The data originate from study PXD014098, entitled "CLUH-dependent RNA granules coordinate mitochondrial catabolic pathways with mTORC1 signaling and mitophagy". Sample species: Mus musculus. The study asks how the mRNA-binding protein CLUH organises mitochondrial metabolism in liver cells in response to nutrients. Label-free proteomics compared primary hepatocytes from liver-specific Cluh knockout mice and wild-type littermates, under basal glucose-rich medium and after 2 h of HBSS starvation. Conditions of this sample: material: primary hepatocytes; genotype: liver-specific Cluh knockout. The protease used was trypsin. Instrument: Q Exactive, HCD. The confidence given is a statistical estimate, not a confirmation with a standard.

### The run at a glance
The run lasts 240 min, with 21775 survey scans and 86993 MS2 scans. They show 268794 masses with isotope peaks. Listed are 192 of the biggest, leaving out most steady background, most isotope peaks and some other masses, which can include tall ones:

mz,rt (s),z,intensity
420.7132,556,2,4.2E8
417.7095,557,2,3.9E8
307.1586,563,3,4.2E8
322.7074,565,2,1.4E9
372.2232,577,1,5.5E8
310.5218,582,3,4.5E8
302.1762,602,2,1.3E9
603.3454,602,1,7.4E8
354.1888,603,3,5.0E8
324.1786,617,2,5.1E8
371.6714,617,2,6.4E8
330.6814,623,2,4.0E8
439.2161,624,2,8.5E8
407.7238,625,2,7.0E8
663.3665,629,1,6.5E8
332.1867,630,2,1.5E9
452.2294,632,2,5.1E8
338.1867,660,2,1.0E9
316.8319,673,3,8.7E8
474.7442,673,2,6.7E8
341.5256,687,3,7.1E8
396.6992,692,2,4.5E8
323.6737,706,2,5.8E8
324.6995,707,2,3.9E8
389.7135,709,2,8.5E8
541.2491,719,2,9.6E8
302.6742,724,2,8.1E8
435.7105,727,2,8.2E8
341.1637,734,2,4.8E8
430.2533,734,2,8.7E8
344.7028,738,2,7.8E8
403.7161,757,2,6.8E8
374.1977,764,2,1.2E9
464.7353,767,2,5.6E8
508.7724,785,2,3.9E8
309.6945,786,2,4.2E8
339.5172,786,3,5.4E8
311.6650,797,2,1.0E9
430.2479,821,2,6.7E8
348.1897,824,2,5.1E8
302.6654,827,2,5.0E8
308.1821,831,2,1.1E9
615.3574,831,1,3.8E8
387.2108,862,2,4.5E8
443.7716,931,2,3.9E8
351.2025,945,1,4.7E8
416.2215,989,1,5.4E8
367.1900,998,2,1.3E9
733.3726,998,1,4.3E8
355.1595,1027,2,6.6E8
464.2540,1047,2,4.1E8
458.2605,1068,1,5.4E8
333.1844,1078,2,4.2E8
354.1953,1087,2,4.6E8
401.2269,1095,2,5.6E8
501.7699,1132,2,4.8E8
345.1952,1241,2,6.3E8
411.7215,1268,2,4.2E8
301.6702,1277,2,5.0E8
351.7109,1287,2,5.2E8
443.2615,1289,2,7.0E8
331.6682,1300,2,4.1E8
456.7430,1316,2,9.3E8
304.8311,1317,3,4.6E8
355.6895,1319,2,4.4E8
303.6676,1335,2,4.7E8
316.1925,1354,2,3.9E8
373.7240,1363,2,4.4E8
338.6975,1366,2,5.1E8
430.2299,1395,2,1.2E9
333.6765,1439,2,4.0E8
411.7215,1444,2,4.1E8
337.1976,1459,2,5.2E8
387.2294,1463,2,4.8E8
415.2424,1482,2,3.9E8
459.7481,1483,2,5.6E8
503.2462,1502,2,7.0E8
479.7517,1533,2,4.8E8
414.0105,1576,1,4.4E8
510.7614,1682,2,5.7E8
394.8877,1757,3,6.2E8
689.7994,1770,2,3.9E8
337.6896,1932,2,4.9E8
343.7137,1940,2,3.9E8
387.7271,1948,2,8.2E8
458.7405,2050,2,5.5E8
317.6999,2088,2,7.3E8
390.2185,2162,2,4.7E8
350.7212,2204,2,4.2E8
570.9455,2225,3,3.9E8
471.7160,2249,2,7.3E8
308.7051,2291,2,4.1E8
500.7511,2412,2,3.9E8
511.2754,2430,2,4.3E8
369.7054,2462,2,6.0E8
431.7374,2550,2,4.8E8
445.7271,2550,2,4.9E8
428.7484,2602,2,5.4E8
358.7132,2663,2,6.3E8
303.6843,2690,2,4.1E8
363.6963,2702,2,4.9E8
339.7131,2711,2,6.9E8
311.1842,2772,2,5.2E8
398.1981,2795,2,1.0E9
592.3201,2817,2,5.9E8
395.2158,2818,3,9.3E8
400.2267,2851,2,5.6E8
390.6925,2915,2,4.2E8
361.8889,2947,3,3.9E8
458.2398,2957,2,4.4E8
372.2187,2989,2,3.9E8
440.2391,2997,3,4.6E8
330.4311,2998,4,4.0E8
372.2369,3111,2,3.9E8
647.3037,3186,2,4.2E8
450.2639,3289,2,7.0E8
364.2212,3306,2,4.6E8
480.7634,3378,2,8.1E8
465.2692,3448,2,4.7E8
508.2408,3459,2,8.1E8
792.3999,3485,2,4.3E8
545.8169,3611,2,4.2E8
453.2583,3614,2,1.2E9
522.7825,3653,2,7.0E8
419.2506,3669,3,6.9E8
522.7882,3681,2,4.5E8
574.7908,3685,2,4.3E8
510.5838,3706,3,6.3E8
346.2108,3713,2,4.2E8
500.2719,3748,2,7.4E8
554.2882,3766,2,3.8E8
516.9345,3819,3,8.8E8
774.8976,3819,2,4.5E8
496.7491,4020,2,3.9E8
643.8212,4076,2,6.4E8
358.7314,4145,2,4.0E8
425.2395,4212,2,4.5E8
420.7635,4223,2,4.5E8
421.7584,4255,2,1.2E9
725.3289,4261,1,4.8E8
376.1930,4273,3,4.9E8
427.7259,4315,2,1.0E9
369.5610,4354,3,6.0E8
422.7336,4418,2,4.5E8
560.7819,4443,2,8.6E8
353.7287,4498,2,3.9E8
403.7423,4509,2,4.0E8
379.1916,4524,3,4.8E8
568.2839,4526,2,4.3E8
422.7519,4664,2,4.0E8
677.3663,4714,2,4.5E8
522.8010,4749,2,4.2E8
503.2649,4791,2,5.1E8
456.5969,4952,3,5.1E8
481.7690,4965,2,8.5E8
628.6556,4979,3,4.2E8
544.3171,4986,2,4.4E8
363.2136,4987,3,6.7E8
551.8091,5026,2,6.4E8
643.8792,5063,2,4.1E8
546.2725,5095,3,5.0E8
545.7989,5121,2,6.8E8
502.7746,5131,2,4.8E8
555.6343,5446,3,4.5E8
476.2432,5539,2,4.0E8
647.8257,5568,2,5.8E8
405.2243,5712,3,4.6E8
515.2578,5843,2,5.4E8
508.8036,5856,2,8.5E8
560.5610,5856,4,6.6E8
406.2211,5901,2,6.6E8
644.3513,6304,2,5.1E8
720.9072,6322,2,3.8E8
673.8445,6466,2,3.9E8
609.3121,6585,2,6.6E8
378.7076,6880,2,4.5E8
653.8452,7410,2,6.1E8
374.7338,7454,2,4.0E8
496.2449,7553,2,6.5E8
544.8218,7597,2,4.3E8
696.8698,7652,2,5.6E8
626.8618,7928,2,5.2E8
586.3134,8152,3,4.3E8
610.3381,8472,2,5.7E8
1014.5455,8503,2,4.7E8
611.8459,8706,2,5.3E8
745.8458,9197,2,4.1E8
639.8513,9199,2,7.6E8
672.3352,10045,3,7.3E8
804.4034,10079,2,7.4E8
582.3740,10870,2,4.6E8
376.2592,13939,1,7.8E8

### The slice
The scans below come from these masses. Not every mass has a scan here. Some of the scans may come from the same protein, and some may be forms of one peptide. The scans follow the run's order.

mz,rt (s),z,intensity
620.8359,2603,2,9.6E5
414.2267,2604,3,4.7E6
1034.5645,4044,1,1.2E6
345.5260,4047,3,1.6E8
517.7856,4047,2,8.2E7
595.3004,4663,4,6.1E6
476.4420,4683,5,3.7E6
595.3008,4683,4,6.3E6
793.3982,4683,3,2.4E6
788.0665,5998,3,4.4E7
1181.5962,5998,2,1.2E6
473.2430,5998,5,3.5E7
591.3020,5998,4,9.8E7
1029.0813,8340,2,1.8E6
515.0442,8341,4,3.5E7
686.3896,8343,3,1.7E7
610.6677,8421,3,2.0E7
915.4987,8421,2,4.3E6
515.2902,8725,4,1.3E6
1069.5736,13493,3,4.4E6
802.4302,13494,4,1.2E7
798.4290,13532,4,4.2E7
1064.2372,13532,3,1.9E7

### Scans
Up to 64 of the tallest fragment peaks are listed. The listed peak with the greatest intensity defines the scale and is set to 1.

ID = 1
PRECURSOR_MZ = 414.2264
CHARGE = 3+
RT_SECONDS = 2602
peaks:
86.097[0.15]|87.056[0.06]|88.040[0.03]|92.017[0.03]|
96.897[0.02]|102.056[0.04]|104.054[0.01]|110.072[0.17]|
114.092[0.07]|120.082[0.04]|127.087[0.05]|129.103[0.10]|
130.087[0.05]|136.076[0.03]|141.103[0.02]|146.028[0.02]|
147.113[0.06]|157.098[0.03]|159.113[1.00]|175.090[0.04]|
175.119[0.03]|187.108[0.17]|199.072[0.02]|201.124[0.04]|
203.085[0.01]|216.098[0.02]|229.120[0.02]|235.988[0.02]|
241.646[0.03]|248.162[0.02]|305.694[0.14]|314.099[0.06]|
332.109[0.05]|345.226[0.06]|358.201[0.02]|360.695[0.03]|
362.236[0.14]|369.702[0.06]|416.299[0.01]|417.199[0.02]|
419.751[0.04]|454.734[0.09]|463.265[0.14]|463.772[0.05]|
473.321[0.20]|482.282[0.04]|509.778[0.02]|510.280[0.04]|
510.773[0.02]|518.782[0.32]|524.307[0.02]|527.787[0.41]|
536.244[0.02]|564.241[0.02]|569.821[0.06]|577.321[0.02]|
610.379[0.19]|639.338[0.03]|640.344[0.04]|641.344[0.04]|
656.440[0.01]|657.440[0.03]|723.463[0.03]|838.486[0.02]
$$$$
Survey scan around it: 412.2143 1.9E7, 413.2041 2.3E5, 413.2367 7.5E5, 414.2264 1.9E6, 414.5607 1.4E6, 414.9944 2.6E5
Candidate: SVESDIHGLRK, probability 99%
Peaks accounted for:
86.10 imm L/I
88.04 imm D
102.06 imm E
110.07 imm H
129.10 y1-H2O
130.09 y1-NH3
147.11 y1
159.11 a2
187.11 b2
201.12 internal-VE-CO
229.12 internal-VE
305.69 y5++
314.10 internal-ESD-H2O
332.11 internal-ESD
362.24 y6++
416.30 y3
419.75 y7++
463.27 y8++
473.32 y4
518.78 y9-H2O++
527.79 y9++
577.32 y10++
610.38 y5
723.46 y6
838.49 y7

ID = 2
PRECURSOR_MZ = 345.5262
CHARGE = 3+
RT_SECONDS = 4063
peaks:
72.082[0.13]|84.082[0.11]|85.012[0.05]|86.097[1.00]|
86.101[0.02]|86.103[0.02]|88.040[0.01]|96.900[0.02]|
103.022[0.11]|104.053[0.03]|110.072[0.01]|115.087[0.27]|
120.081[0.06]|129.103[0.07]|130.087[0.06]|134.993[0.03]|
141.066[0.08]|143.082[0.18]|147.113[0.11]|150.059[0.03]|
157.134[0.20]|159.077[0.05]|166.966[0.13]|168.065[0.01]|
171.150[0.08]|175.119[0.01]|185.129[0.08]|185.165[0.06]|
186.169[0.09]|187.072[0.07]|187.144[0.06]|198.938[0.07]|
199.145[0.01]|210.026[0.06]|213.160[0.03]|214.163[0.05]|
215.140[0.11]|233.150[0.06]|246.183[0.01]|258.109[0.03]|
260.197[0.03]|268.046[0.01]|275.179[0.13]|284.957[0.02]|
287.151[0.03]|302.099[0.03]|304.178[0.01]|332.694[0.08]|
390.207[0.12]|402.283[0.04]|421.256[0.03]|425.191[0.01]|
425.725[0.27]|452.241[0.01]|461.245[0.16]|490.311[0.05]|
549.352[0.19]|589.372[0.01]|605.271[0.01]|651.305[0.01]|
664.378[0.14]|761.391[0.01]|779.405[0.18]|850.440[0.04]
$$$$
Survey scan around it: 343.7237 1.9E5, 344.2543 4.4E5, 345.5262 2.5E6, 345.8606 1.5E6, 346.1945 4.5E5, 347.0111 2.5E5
Candidate: LAADDFRVK, probability 99%
Peaks accounted for:
72.08 imm V
84.08 imm K-NH3
86.10 imm L/I
88.04 imm D
115.09 internal-AA-CO
120.08 imm F
129.10 y1-H2O
130.09 y1-NH3
143.08 internal-AA
147.11 y1
157.13 a2
159.08 internal-AD-CO
185.13 b2
187.07 internal-AD
246.18 y2
258.11 internal-AAD
275.18 y4++
302.10 internal-ADD
304.18 internal-FR
332.69 y5++
390.21 y6++
402.28 y3
425.73 y7++
452.24 y8-H2O++
461.25 y8++
549.35 y4
664.38 y5
761.39 y6-H2O
779.41 y6
850.44 y7

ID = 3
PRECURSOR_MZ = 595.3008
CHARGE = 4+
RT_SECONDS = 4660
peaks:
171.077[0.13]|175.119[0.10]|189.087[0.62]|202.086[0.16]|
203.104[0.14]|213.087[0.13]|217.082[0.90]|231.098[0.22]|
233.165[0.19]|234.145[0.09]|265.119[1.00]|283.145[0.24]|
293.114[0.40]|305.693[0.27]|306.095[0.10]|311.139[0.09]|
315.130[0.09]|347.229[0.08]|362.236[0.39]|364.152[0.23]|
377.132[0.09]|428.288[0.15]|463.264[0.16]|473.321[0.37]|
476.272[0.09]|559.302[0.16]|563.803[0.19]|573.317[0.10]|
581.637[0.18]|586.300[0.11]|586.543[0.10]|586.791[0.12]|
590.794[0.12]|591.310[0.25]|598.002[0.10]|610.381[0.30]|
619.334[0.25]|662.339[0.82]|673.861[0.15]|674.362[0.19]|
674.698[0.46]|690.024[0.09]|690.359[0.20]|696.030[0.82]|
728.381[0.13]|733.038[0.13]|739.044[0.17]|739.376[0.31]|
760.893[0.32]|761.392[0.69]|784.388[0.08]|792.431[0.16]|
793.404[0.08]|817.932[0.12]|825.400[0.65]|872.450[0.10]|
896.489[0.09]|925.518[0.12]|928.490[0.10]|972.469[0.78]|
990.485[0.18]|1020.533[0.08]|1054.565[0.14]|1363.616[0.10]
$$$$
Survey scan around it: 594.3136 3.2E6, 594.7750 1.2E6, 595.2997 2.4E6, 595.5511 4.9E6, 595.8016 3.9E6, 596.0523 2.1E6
Against scan 1, this peptide measures about 1137.52 Da heavier. Shared peaks include scan 1's y4, y5, y5++, y6++ and y8++.
Candidate: YETELAM(ox)RQSVESDIHGLRK, probability 99%
Peaks accounted for:
265.12 a2
293.11 b2
305.69 y5++
362.24 y6++
463.26 y8++
473.32 y4
581.64 y15+++
590.79 parent-H2O++++
610.38 y5
619.33 y16+++
662.34 y17+++
696.03 y18+++
739.04 y19+++
739.38 y19+++ M+1
793.40 parent+++
925.52 y8
928.49 y16++
1054.57 y9
Another precursor seems to contribute: SEFYADEISK/2 at m/z 594.78, with b2 217.08, y2 234.15, y3 347.23, b3 364.15, y4 476.27, y7 825.40, y8 972.47

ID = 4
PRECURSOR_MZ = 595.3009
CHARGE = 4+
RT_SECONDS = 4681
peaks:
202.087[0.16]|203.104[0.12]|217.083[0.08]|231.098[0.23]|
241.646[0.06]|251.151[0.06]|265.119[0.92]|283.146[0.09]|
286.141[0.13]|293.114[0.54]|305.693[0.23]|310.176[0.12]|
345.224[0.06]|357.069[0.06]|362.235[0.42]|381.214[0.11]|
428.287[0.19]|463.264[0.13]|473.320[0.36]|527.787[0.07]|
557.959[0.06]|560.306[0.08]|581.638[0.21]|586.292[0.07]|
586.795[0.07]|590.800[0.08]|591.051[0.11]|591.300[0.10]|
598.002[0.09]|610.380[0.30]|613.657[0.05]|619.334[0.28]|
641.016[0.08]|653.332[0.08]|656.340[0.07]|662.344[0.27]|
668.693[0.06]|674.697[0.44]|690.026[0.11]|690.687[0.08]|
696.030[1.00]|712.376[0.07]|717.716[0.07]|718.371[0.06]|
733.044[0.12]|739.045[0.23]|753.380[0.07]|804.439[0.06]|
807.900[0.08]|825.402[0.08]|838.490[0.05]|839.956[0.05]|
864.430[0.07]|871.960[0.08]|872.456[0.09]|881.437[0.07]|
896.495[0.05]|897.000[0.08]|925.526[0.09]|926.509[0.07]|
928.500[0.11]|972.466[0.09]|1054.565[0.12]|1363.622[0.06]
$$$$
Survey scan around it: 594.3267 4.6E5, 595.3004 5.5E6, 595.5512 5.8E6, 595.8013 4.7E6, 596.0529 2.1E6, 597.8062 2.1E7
Same precursor as scan 3 and at about the same time. Recurring here: scan 3's y8++, y9, y15+++, y16++, y16+++, y17+++, y18+++ and y19+++.
Candidate: YETELAM(ox)RQSVESDIHGLRK, probability 99%
Peaks accounted for:
203.10 internal-ET-CO
217.08 internal-ES
231.10 internal-ET
251.15 internal-IH
265.12 a2
293.11 b2
305.69 y5++
362.24 y6++
463.26 y8++
473.32 y4
527.79 y9++
557.96 y14+++
581.64 y15+++
590.80 parent-H2O++++
591.05 parent-H2O++++ M+1
591.30 parent-H2O++++ M+2
610.38 y5
619.33 y16+++
662.34 y17+++
696.03 y18+++
739.05 y19+++
838.49 y7
839.96 y15-CH4SO++
871.96 y15++
872.46 y15++ M+1
896.50 y16-CH4SO++
897.00 y16-CH4SO++ M+1
925.53 y8
928.50 y16++
1054.57 y9

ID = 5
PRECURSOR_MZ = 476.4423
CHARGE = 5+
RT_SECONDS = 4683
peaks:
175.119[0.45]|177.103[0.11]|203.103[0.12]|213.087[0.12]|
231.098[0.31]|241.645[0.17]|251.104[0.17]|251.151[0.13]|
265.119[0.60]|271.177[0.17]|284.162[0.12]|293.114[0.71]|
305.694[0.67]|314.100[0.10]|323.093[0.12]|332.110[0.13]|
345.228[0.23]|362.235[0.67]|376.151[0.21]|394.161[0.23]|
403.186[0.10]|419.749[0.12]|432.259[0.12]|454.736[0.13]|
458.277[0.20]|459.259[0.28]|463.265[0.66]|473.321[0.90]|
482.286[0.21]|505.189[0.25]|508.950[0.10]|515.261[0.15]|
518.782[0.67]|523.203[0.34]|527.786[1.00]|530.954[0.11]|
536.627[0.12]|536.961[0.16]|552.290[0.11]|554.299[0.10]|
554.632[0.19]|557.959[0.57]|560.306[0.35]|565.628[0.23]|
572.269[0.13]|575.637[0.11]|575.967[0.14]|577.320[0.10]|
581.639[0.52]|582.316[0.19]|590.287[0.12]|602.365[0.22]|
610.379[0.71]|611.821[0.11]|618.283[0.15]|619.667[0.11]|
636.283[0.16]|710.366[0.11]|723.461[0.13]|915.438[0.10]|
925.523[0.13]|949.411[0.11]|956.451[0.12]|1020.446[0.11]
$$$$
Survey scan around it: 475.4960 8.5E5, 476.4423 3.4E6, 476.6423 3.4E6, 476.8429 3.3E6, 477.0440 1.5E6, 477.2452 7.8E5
The same neutral mass as scan 4, at another charge and at about the same time. Recurring here: scan 4's y5, y5++, y6++, y8, y8++, y9++, y14+++ and y15+++.
Candidate: YETELAM(ox)RQSVESDIHGLRK, probability 99%
Peaks accounted for:
203.10 internal-ET-CO
213.09 internal-ET-H2O
231.10 internal-ET
251.15 internal-IH
265.12 a2
293.11 b2
305.69 y5++
314.10 internal-ESD-H2O
332.11 internal-ESD
362.24 y6++
376.15 b3-H2O
394.16 b3
403.19 internal-SVES
419.75 y7++
463.27 y8++
473.32 y4
505.19 b4-H2O
508.95 y13+++
518.78 y9-H2O++
523.20 b4
527.79 y9++
557.96 y14+++
577.32 y10++
581.64 y15+++
610.38 y5
618.28 b5-H2O
636.28 b5
723.46 y6
925.52 y8

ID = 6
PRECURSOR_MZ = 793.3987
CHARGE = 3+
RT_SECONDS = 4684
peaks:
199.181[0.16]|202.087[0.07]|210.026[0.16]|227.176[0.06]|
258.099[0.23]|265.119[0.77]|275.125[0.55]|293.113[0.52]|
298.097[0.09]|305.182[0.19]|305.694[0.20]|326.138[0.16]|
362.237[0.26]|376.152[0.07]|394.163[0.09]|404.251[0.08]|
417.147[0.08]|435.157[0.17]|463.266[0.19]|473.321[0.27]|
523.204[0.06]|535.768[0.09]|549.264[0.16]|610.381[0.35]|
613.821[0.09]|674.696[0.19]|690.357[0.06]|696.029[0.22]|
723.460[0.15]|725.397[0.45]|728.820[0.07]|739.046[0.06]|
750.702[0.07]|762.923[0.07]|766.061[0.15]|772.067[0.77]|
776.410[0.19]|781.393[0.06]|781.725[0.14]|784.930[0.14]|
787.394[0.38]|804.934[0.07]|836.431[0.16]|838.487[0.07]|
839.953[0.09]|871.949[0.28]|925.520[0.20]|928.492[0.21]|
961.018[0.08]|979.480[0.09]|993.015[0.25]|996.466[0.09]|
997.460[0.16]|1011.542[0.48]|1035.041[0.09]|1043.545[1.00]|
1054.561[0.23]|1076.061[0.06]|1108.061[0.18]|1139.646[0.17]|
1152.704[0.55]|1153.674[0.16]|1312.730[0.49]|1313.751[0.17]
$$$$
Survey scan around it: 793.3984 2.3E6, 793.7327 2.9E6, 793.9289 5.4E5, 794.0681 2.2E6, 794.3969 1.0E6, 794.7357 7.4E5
Same neutral mass as scan 3, in a different charge state and at about the same time. Recurring here: scan 3's y5++, y6++, y8, y8++, y9, y16++, y18+++ and y19+++.
Candidate: YETELAM(ox)RQSVESDIHGLRK, probability 99%
Peaks accounted for:
265.12 a2
293.11 b2
305.69 y5++
362.24 y6++
376.15 b3-H2O
394.16 b3
463.27 y8++
473.32 y4
523.20 b4
610.38 y5
696.03 y18+++
723.46 y6
739.05 y19+++
762.92 y13++
772.07 parent-CH4SO+++
787.39 parent-H2O+++
836.43 y14++
838.49 y7
839.95 y15-CH4SO++
871.95 y15++
925.52 y8
928.49 y16++
961.02 y17-CH4SO++
993.02 y17++
1011.54 y18-CH4SO++
1035.04 y18-NH3++
1043.55 y18++
1054.56 y9
1076.06 y19-CH4SO++
1108.06 y19++

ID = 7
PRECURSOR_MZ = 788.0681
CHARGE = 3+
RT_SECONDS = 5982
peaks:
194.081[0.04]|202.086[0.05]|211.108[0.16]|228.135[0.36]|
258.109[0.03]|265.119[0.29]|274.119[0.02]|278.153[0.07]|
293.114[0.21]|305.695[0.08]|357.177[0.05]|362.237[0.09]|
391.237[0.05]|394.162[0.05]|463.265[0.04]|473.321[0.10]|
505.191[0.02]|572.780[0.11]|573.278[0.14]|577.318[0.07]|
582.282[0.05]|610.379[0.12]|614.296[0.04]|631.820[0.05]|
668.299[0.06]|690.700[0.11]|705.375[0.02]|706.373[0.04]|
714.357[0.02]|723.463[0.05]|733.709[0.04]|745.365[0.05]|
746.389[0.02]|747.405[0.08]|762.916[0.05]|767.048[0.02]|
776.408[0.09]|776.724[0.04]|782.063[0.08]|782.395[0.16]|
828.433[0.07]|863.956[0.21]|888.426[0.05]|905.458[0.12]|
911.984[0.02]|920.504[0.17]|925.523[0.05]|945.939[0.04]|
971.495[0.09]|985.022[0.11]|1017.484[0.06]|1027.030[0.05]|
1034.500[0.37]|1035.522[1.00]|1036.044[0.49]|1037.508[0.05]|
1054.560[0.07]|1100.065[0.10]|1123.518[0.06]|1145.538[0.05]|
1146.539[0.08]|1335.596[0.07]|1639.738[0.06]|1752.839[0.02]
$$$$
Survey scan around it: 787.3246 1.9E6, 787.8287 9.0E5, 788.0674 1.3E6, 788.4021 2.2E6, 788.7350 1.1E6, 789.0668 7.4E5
Relative to scan 3, the neutral mass is about 15.99 Da lighter. Shared peaks include scan 3's b2, y4, y5, y5++, y6++, y8, y8++ and y9. Shifted by that mass, divided by the ion's charge: that scan's y16++ to 920.50, y18+++ to 690.70, y19+++ to 733.71.
Candidate: YETELAMRQSVESDIHGLRK, probability 99%
Peaks accounted for:
265.12 a2
293.11 b2
305.70 y5++
362.24 y6++
394.16 b3
463.27 y8++
473.32 y4
505.19 b4-H2O
577.32 y10++
610.38 y5
690.70 y18+++
723.46 y6
733.71 y19+++
762.92 y13++
782.06 parent-H2O+++
782.40 parent-NH3+++
828.43 y14++
863.96 y15++
911.98 y16-NH3++
920.50 y16++
925.52 y8
985.02 y17++
1027.03 y18-NH3++
1054.56 y9
1100.07 y19++
1639.74 b14

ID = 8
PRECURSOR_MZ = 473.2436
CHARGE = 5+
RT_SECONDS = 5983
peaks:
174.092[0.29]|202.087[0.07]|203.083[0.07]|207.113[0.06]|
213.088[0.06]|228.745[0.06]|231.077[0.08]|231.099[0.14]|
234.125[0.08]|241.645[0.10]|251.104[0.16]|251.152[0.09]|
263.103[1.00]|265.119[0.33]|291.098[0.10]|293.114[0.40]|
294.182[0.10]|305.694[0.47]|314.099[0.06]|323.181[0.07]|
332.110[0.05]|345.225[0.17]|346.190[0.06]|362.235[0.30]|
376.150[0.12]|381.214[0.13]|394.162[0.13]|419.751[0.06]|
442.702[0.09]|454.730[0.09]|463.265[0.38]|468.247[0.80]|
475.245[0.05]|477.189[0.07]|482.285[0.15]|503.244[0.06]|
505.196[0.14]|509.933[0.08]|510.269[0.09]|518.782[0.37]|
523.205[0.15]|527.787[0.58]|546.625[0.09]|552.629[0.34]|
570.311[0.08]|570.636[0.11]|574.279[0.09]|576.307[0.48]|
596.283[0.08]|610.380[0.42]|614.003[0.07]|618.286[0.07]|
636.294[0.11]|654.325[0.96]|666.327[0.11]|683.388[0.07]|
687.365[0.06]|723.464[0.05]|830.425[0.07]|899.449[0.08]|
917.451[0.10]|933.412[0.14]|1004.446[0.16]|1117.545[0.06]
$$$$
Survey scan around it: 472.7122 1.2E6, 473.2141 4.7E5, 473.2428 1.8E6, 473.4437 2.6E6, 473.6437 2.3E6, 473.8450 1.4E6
Same neutral mass as scan 7, in a different charge state and at about the same time. The peaks in common include that scan's b2, b3, y5, y5++, y6, y6++ and y8++.
Candidate: YETELAMRQSVESDIHGLRK, probability 99%
Peaks accounted for:
203.08 internal-AM
213.09 internal-ET-H2O
231.10 internal-ET
251.15 internal-IH
265.12 a2
293.11 b2
305.69 y5++
314.10 internal-ESD-H2O
332.11 internal-ESD
362.24 y6++
376.15 b3-H2O
394.16 b3
419.75 y7++
463.27 y8++
503.24 internal-MRQS
505.20 b4-H2O
518.78 y9-H2O++
523.21 b4
527.79 y9++
552.63 y14+++
576.31 y15+++
596.28 b10-H2O++
610.38 y5
614.00 y16+++
636.29 b5
723.46 y6

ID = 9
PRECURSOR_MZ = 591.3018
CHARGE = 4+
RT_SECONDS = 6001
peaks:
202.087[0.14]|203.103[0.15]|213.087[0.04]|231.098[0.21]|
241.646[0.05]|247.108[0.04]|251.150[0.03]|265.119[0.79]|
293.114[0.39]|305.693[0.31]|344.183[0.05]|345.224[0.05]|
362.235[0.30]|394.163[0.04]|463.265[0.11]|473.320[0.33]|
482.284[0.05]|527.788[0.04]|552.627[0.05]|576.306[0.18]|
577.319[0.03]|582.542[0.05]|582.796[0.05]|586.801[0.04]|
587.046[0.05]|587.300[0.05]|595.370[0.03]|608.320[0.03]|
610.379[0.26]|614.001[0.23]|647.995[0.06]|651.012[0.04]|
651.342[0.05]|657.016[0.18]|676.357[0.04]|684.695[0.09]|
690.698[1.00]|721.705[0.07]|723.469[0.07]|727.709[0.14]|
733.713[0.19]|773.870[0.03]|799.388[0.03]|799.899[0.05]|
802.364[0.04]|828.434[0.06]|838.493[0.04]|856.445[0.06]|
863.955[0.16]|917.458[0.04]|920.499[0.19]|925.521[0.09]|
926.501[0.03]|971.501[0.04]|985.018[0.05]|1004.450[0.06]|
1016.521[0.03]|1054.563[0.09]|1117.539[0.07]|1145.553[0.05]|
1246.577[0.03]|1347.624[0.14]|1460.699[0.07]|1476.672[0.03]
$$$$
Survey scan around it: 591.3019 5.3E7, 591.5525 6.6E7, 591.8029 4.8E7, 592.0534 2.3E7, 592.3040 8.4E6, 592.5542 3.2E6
Same neutral mass as scan 8, at another charge and at about the same time. The peaks in common include that scan's y5++, y6, y6++, y8++, y9++, y14+++, y15+++ and y16+++.
Candidate: YETELAMRQSVESDIHGLRK, probability 99%
Peaks accounted for:
203.10 internal-ET-CO
213.09 internal-ET-H2O
231.10 internal-ET
251.15 internal-IH
265.12 a2
293.11 b2
305.69 y5++
344.18 internal-TEL
362.24 y6++
394.16 b3
463.27 y8++
473.32 y4
527.79 y9++
552.63 y14+++
576.31 y15+++
577.32 y10++
586.80 parent-H2O++++
587.05 parent-NH3++++
587.30 parent-NH3++++ M+1
610.38 y5
614.00 y16+++
657.02 y17+++
676.36 y12-NH3++
690.70 y18+++
723.47 y6
733.71 y19+++
828.43 y14++
838.49 y7
863.96 y15++
920.50 y16++
925.52 y8
985.02 y17++
1054.56 y9

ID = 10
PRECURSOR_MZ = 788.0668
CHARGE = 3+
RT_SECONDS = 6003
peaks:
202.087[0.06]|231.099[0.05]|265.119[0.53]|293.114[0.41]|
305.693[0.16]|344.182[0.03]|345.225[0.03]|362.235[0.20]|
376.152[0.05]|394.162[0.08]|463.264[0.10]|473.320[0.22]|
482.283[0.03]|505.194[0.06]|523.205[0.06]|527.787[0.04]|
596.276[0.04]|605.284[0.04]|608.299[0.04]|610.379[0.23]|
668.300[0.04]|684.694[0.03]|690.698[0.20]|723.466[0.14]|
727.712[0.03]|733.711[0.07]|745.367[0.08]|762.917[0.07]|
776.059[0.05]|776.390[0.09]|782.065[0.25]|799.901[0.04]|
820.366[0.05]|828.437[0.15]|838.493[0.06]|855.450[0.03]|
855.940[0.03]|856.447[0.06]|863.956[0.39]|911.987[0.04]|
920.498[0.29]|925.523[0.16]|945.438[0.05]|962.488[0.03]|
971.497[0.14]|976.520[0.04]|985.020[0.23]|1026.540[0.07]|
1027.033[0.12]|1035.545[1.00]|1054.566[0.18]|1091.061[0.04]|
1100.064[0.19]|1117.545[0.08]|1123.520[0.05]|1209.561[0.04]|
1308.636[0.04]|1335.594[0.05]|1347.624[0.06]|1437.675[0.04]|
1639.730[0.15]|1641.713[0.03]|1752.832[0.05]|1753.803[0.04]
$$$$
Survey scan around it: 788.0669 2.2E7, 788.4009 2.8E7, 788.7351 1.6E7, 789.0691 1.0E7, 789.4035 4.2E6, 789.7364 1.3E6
The same neutral mass as scan 9, at another charge and at about the same time. Recurring here: scan 9's y9, y9++, y14++, y15++, y16++, y17++, y18+++ and y19+++.
Candidate: YETELAMRQSVESDIHGLRK, probability 99%
Peaks accounted for:
231.10 internal-ET
265.12 a2
293.11 b2
305.69 y5++
344.18 internal-TEL
362.24 y6++
376.15 b3-H2O
394.16 b3
463.26 y8++
473.32 y4
505.19 b4-H2O
523.21 b4
527.79 y9++
596.28 b10-H2O++
605.28 b10++
610.38 y5
690.70 y18+++
723.47 y6
733.71 y19+++
762.92 y13++
782.07 parent-H2O+++
820.37 b14++
828.44 y14++
838.49 y7
855.45 y15-NH3++
863.96 y15++
911.99 y16-NH3++
920.50 y16++
925.52 y8
945.44 b16++
985.02 y17++
1026.54 y18-H2O++
1027.03 y18-NH3++
1035.55 y18++
1054.57 y9
1091.06 y19-H2O++
1100.06 y19++
1209.56 b10
1308.64 b11
1437.68 b12
1639.73 b14

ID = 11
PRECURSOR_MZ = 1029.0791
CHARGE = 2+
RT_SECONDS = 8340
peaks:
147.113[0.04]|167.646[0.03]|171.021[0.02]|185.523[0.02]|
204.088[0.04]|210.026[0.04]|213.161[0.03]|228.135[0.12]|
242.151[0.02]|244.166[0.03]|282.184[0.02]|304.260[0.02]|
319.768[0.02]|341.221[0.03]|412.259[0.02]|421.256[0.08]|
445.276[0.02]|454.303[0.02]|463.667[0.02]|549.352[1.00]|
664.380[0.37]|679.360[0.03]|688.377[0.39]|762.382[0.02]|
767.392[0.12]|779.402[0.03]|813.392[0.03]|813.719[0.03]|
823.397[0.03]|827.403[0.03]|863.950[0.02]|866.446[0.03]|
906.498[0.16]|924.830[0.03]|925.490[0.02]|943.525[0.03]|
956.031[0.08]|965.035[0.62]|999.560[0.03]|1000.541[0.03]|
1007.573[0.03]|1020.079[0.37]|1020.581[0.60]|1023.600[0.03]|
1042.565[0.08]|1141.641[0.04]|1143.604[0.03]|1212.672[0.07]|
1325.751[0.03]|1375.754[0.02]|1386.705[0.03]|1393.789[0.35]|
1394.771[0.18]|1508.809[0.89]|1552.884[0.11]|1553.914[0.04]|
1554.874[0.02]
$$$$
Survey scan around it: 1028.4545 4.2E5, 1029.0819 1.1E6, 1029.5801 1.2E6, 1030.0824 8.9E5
Compared with scan 2, the neutral mass is about 1022.59 Da heavier. Shared peaks include that scan's y1, y4, y5 and y6.
Candidate: IVLQIDNARLAADDFRVK, probability 99%
Peaks accounted for:
147.11 y1
213.16 b2
242.15 internal-LQ
341.22 internal-VLQ
454.30 b4
549.35 y4
664.38 y5
688.38 y12++
762.38 y6-NH3
779.40 y6
906.50 b16++
956.03 b17++
1020.08 parent-H2O++
1020.58 parent-NH3++
1023.60 b9
1375.75 y12
1393.79 b13
1508.81 b14

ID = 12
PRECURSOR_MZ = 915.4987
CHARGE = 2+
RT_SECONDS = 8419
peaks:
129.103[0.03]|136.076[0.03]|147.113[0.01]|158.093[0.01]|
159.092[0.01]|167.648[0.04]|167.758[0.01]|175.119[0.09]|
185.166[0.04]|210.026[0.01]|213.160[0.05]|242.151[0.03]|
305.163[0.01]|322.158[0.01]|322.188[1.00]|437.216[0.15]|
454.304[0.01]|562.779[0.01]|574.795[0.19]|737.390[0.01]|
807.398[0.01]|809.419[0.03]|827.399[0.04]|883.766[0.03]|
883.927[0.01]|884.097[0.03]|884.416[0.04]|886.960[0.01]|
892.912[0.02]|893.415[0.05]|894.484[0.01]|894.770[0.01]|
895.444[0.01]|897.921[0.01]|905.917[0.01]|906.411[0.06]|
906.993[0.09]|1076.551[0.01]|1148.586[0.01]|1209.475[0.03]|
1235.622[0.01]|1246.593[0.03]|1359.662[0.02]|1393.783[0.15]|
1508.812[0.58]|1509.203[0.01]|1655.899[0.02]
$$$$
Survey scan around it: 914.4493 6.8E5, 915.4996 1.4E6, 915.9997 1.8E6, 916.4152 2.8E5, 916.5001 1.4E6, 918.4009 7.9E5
Compared with scan 11, this peptide measures about 227.16 Da lighter. Recurring here: that scan's b2, b4, b13 and b14. Moved by the same mass, divided by the ion's charge: that scan's y4 to 322.19 (y2 here), y5 to 437.22 (y3 here), y12 to 1148.59 (y10 here), y12++ to 574.80 (y10++ here).
Candidate: IVLQIDNARLAADDFR, probability 90%
Peaks accounted for:
158.09 y1-NH3
175.12 y1
185.17 a2
213.16 b2
242.15 internal-LQ
305.16 y2-NH3
322.19 y2
437.22 y3
454.30 b4
574.80 y10++
807.40 y7
809.42 y14++
906.99 parent-NH3++
1148.59 y10
1246.59 y11-NH3
1359.66 y12-NH3
1393.78 b13
1508.81 b14

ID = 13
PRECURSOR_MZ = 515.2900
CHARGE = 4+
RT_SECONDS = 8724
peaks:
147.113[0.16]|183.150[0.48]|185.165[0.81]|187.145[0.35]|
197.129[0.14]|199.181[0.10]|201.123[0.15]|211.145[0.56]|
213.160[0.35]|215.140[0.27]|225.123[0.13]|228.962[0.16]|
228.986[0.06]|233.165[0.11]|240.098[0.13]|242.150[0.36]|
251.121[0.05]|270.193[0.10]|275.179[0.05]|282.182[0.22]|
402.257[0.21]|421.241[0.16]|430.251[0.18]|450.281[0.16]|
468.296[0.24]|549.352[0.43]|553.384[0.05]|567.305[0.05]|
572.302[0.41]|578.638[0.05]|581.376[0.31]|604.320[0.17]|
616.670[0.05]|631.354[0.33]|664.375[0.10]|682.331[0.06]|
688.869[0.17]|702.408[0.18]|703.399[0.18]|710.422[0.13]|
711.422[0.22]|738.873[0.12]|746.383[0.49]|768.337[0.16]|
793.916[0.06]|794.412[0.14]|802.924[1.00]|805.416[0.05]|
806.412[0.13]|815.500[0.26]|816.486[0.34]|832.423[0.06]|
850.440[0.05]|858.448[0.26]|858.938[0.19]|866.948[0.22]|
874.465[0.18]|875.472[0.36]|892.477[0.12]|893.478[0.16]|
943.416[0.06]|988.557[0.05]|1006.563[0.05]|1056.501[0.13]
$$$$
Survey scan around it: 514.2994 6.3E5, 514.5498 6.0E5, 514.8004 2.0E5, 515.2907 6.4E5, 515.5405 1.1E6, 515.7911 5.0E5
Against scan 11, this peptide measures about 0.99 Da heavier. The peaks in common include that scan's b2, y1, y4 and y5. Shifted by that mass, divided by the ion's charge: scan 11's y12++ to 688.87.
Candidate: IVLQIDN(deam)ARLAADDFRVK, probability 98%
Peaks accounted for:
147.11 y1
185.17 a2
213.16 b2
275.18 y4++
421.24 y11+++
549.35 y4
631.35 y11++
664.38 y5
688.87 y12++
746.38 y13++
793.92 y14-H2O++
794.41 y14-NH3++
802.92 y14++
850.44 y7
858.45 y15-NH3++
866.95 y15++
1006.56 b9-H2O

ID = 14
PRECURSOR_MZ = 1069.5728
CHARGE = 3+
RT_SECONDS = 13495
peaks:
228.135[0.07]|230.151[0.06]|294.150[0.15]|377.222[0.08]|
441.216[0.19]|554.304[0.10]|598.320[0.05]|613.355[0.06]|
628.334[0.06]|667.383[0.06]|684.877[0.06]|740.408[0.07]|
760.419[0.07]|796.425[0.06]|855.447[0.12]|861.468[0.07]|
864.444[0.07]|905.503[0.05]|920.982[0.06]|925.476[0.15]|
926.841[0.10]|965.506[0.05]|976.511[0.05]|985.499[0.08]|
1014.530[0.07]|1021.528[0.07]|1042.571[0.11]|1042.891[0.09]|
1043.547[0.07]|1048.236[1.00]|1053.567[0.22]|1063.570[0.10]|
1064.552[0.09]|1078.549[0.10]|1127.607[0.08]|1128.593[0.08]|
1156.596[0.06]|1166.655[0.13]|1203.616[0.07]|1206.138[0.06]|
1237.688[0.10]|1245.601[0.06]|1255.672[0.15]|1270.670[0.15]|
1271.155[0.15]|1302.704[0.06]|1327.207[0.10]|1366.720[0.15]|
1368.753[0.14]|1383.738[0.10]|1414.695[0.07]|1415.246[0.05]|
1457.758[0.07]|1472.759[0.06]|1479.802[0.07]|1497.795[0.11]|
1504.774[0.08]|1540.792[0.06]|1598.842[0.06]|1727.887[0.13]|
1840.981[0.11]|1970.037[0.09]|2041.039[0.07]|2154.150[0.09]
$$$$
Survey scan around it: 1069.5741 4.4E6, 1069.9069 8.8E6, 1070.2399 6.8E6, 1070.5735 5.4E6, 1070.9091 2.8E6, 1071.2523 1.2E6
Candidate: VVDDTNITRLQLETEIEALKEELLFM(ox)K, probability 99%
Peaks accounted for:
228.14 internal-NI
230.15 y2-CH4SO
294.15 y2
377.22 y3-CH4SO
441.22 y3
554.30 y4
628.33 b11++
667.38 y5
684.88 b12++
740.41 y12++
796.43 y6
855.45 y14++
861.47 y7-CH4SO
864.44 b15++
920.98 b16++
925.48 y7
976.51 y16++
985.50 b17++
1014.53 b9
1048.24 parent-CH4SO+++
1053.57 y8
1063.57 parent-H2O+++
1127.61 b10
1166.66 y9
1206.14 b21++
1237.69 y10
1255.67 b11
1270.67 b22++
1327.21 b23++
1366.72 y11
1368.75 b12
1383.74 b24++
1479.80 y12
1497.80 b13
1504.77 y25++
1598.84 b14
1727.89 b15
1840.98 b16
1970.04 b17
2041.04 b18
2154.15 b19

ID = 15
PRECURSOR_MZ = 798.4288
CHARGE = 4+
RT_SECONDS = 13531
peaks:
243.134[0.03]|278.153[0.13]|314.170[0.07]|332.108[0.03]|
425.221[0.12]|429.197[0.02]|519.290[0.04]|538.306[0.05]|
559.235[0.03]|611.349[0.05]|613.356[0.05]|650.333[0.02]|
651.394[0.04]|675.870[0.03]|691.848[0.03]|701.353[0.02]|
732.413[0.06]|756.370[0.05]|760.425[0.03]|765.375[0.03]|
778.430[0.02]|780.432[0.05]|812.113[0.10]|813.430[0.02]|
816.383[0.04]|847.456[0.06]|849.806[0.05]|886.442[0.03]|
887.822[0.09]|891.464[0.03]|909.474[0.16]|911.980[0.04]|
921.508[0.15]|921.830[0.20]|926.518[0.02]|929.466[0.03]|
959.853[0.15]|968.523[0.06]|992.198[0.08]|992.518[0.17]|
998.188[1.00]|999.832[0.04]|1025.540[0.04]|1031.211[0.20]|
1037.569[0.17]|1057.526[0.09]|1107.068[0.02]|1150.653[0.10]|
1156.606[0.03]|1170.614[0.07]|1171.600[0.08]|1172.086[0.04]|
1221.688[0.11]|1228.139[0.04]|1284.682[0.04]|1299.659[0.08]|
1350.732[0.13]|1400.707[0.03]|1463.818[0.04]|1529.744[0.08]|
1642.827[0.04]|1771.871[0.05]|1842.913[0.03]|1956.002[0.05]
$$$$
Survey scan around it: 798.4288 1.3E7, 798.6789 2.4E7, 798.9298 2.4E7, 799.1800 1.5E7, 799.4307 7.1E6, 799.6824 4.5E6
Against scan 14, this peptide measures about 16.01 Da lighter. Shifted by that mass: that scan's y4 to 538.31, y6 to 780.43, y7 to 909.47, y8 to 1037.57, y9 to 1150.65.
Candidate: VVDDTNITRLQLETEIEALKEELLFMK, probability 99%
Peaks accounted for:
243.13 internal-LE
278.15 y2
314.17 b3
332.11 internal-DDT
425.22 y3
429.20 b4
519.29 y8++
538.31 y4
611.35 y10++
651.39 y5
675.87 y11++
732.41 y12++
778.43 y19+++
780.43 y6
812.11 y20+++
847.46 y14++
849.81 y21+++
887.82 y22+++
891.46 y7-H2O
909.47 y7
911.98 y15++
921.51 y23+++
959.85 y24+++
968.52 y16++
998.19 y25+++
1031.21 y26+++
1037.57 y8
1150.65 y9
1221.69 y10
1350.73 y11
1463.82 y12

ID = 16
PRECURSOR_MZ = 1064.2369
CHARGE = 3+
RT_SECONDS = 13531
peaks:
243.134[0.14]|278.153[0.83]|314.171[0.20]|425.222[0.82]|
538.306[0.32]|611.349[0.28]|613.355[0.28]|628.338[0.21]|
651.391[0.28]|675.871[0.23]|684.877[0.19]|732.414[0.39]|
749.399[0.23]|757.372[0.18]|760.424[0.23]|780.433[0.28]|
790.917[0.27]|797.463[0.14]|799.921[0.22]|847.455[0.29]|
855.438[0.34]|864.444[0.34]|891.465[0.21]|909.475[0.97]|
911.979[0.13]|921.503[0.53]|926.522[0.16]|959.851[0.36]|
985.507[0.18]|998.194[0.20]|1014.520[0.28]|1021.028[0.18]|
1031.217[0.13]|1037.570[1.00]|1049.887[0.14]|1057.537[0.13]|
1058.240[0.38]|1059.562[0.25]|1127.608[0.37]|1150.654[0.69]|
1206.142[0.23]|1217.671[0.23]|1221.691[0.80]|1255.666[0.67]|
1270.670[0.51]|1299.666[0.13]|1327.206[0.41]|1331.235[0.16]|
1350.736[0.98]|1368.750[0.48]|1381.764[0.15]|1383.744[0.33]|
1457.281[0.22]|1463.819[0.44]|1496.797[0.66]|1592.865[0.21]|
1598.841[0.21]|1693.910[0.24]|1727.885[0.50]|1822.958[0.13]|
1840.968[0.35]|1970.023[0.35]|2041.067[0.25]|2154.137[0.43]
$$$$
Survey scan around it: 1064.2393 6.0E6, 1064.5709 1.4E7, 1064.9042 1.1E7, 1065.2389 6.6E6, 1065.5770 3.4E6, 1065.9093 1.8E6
Same neutral mass as scan 15, at another charge and at about the same time. Recurring here: that scan's y11++, y12, y12++, y14++, y15++, y24+++, y25+++ and y26+++.
Candidate: VVDDTNITRLQLETEIEALKEELLFMK, probability 99%
Peaks accounted for:
243.13 internal-LE
278.15 y2
314.17 b3
425.22 y3
538.31 y4
611.35 y10++
628.34 b11++
651.39 y5
675.87 y11++
684.88 b12++
732.41 y12++
749.40 b13++
757.37 b7
780.43 y6
790.92 b14-H2O++
799.92 b14++
847.46 y14++
855.44 b15-H2O++
864.44 b15++
891.47 y7-H2O
909.48 y7
911.98 y15++
959.85 y24+++
985.51 b17++
998.19 y25+++
1014.52 b9
1021.03 b18++
1031.22 y26+++
1037.57 y8
1058.24 parent-H2O+++
1127.61 b10
1150.65 y9
1206.14 b21++
1217.67 y20++
1221.69 y10
1255.67 b11
1270.67 b22++
1327.21 b23++
1331.24 y22++
1350.74 y11
1368.75 b12
1381.76 y23++
1383.74 b24++
1457.28 b25++
1463.82 y12
1496.80 y25++
1592.87 y13
1598.84 b14
1693.91 y14
1727.89 b15
1822.96 y15
1840.97 b16
1970.02 b17
2154.14 b19

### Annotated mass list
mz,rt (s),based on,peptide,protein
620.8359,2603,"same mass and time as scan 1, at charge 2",SVESDIHGLRK,Krt18 (or a close relative)
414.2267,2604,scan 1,SVESDIHGLRK,Krt18 (or a close relative)
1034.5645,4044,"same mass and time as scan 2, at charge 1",LAADDFRVK,Krt18 (or a close relative)
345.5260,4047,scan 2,LAADDFRVK,Krt18 (or a close relative)
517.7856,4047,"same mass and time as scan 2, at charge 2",LAADDFRVK,Krt18 (or a close relative)
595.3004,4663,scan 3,YETELAM(ox)RQSVESDIHGLRK,Krt18 (or a close relative)
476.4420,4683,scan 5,YETELAM(ox)RQSVESDIHGLRK,Krt18 (or a close relative)
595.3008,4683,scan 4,YETELAM(ox)RQSVESDIHGLRK,Krt18 (or a close relative)
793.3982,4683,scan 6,YETELAM(ox)RQSVESDIHGLRK,Krt18 (or a close relative)
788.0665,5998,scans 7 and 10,YETELAMRQSVESDIHGLRK,Krt18 (or a close relative)
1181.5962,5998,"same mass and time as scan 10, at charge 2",YETELAMRQSVESDIHGLRK,Krt18 (or a close relative)
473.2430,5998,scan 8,YETELAMRQSVESDIHGLRK,Krt18 (or a close relative)
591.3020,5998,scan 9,YETELAMRQSVESDIHGLRK,Krt18 (or a close relative)
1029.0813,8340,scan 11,IVLQIDNARLAADDFRVK,Krt18 (or a close relative)
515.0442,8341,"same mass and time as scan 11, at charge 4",IVLQIDNARLAADDFRVK,Krt18 (or a close relative)
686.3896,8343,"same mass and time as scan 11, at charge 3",IVLQIDNARLAADDFRVK,Krt18 (or a close relative)
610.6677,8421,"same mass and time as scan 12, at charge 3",IVLQIDNARLAADDFR,Krt18 (or a close relative)
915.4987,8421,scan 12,IVLQIDNARLAADDFR,Krt18 (or a close relative)
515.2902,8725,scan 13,IVLQIDN(deam)ARLAADDFRVK,Krt18 (or a close relative)
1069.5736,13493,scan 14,VVDDTNITRLQLETEIEALKEELLFM(ox)K,Krt18 (or a close relative)
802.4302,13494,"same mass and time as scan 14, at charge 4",VVDDTNITRLQLETEIEALKEELLFM(ox)K,Krt18 (or a close relative)
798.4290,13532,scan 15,VVDDTNITRLQLETEIEALKEELLFMK,Krt18 (or a close relative)
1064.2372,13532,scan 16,VVDDTNITRLQLETEIEALKEELLFMK,Krt18 (or a close relative)

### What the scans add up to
- Scans 1, 2, 3, 4, 5, 6, 7, 8, 9, 10, 11, 12, 13, 14, 15 and 16: 6 peptides of Keratin, type I cytoskeletal 18 (Krt18, P05784). These scans cover residues 143-207 of its 423 residues. 1 of the peptides could also come from a close relative.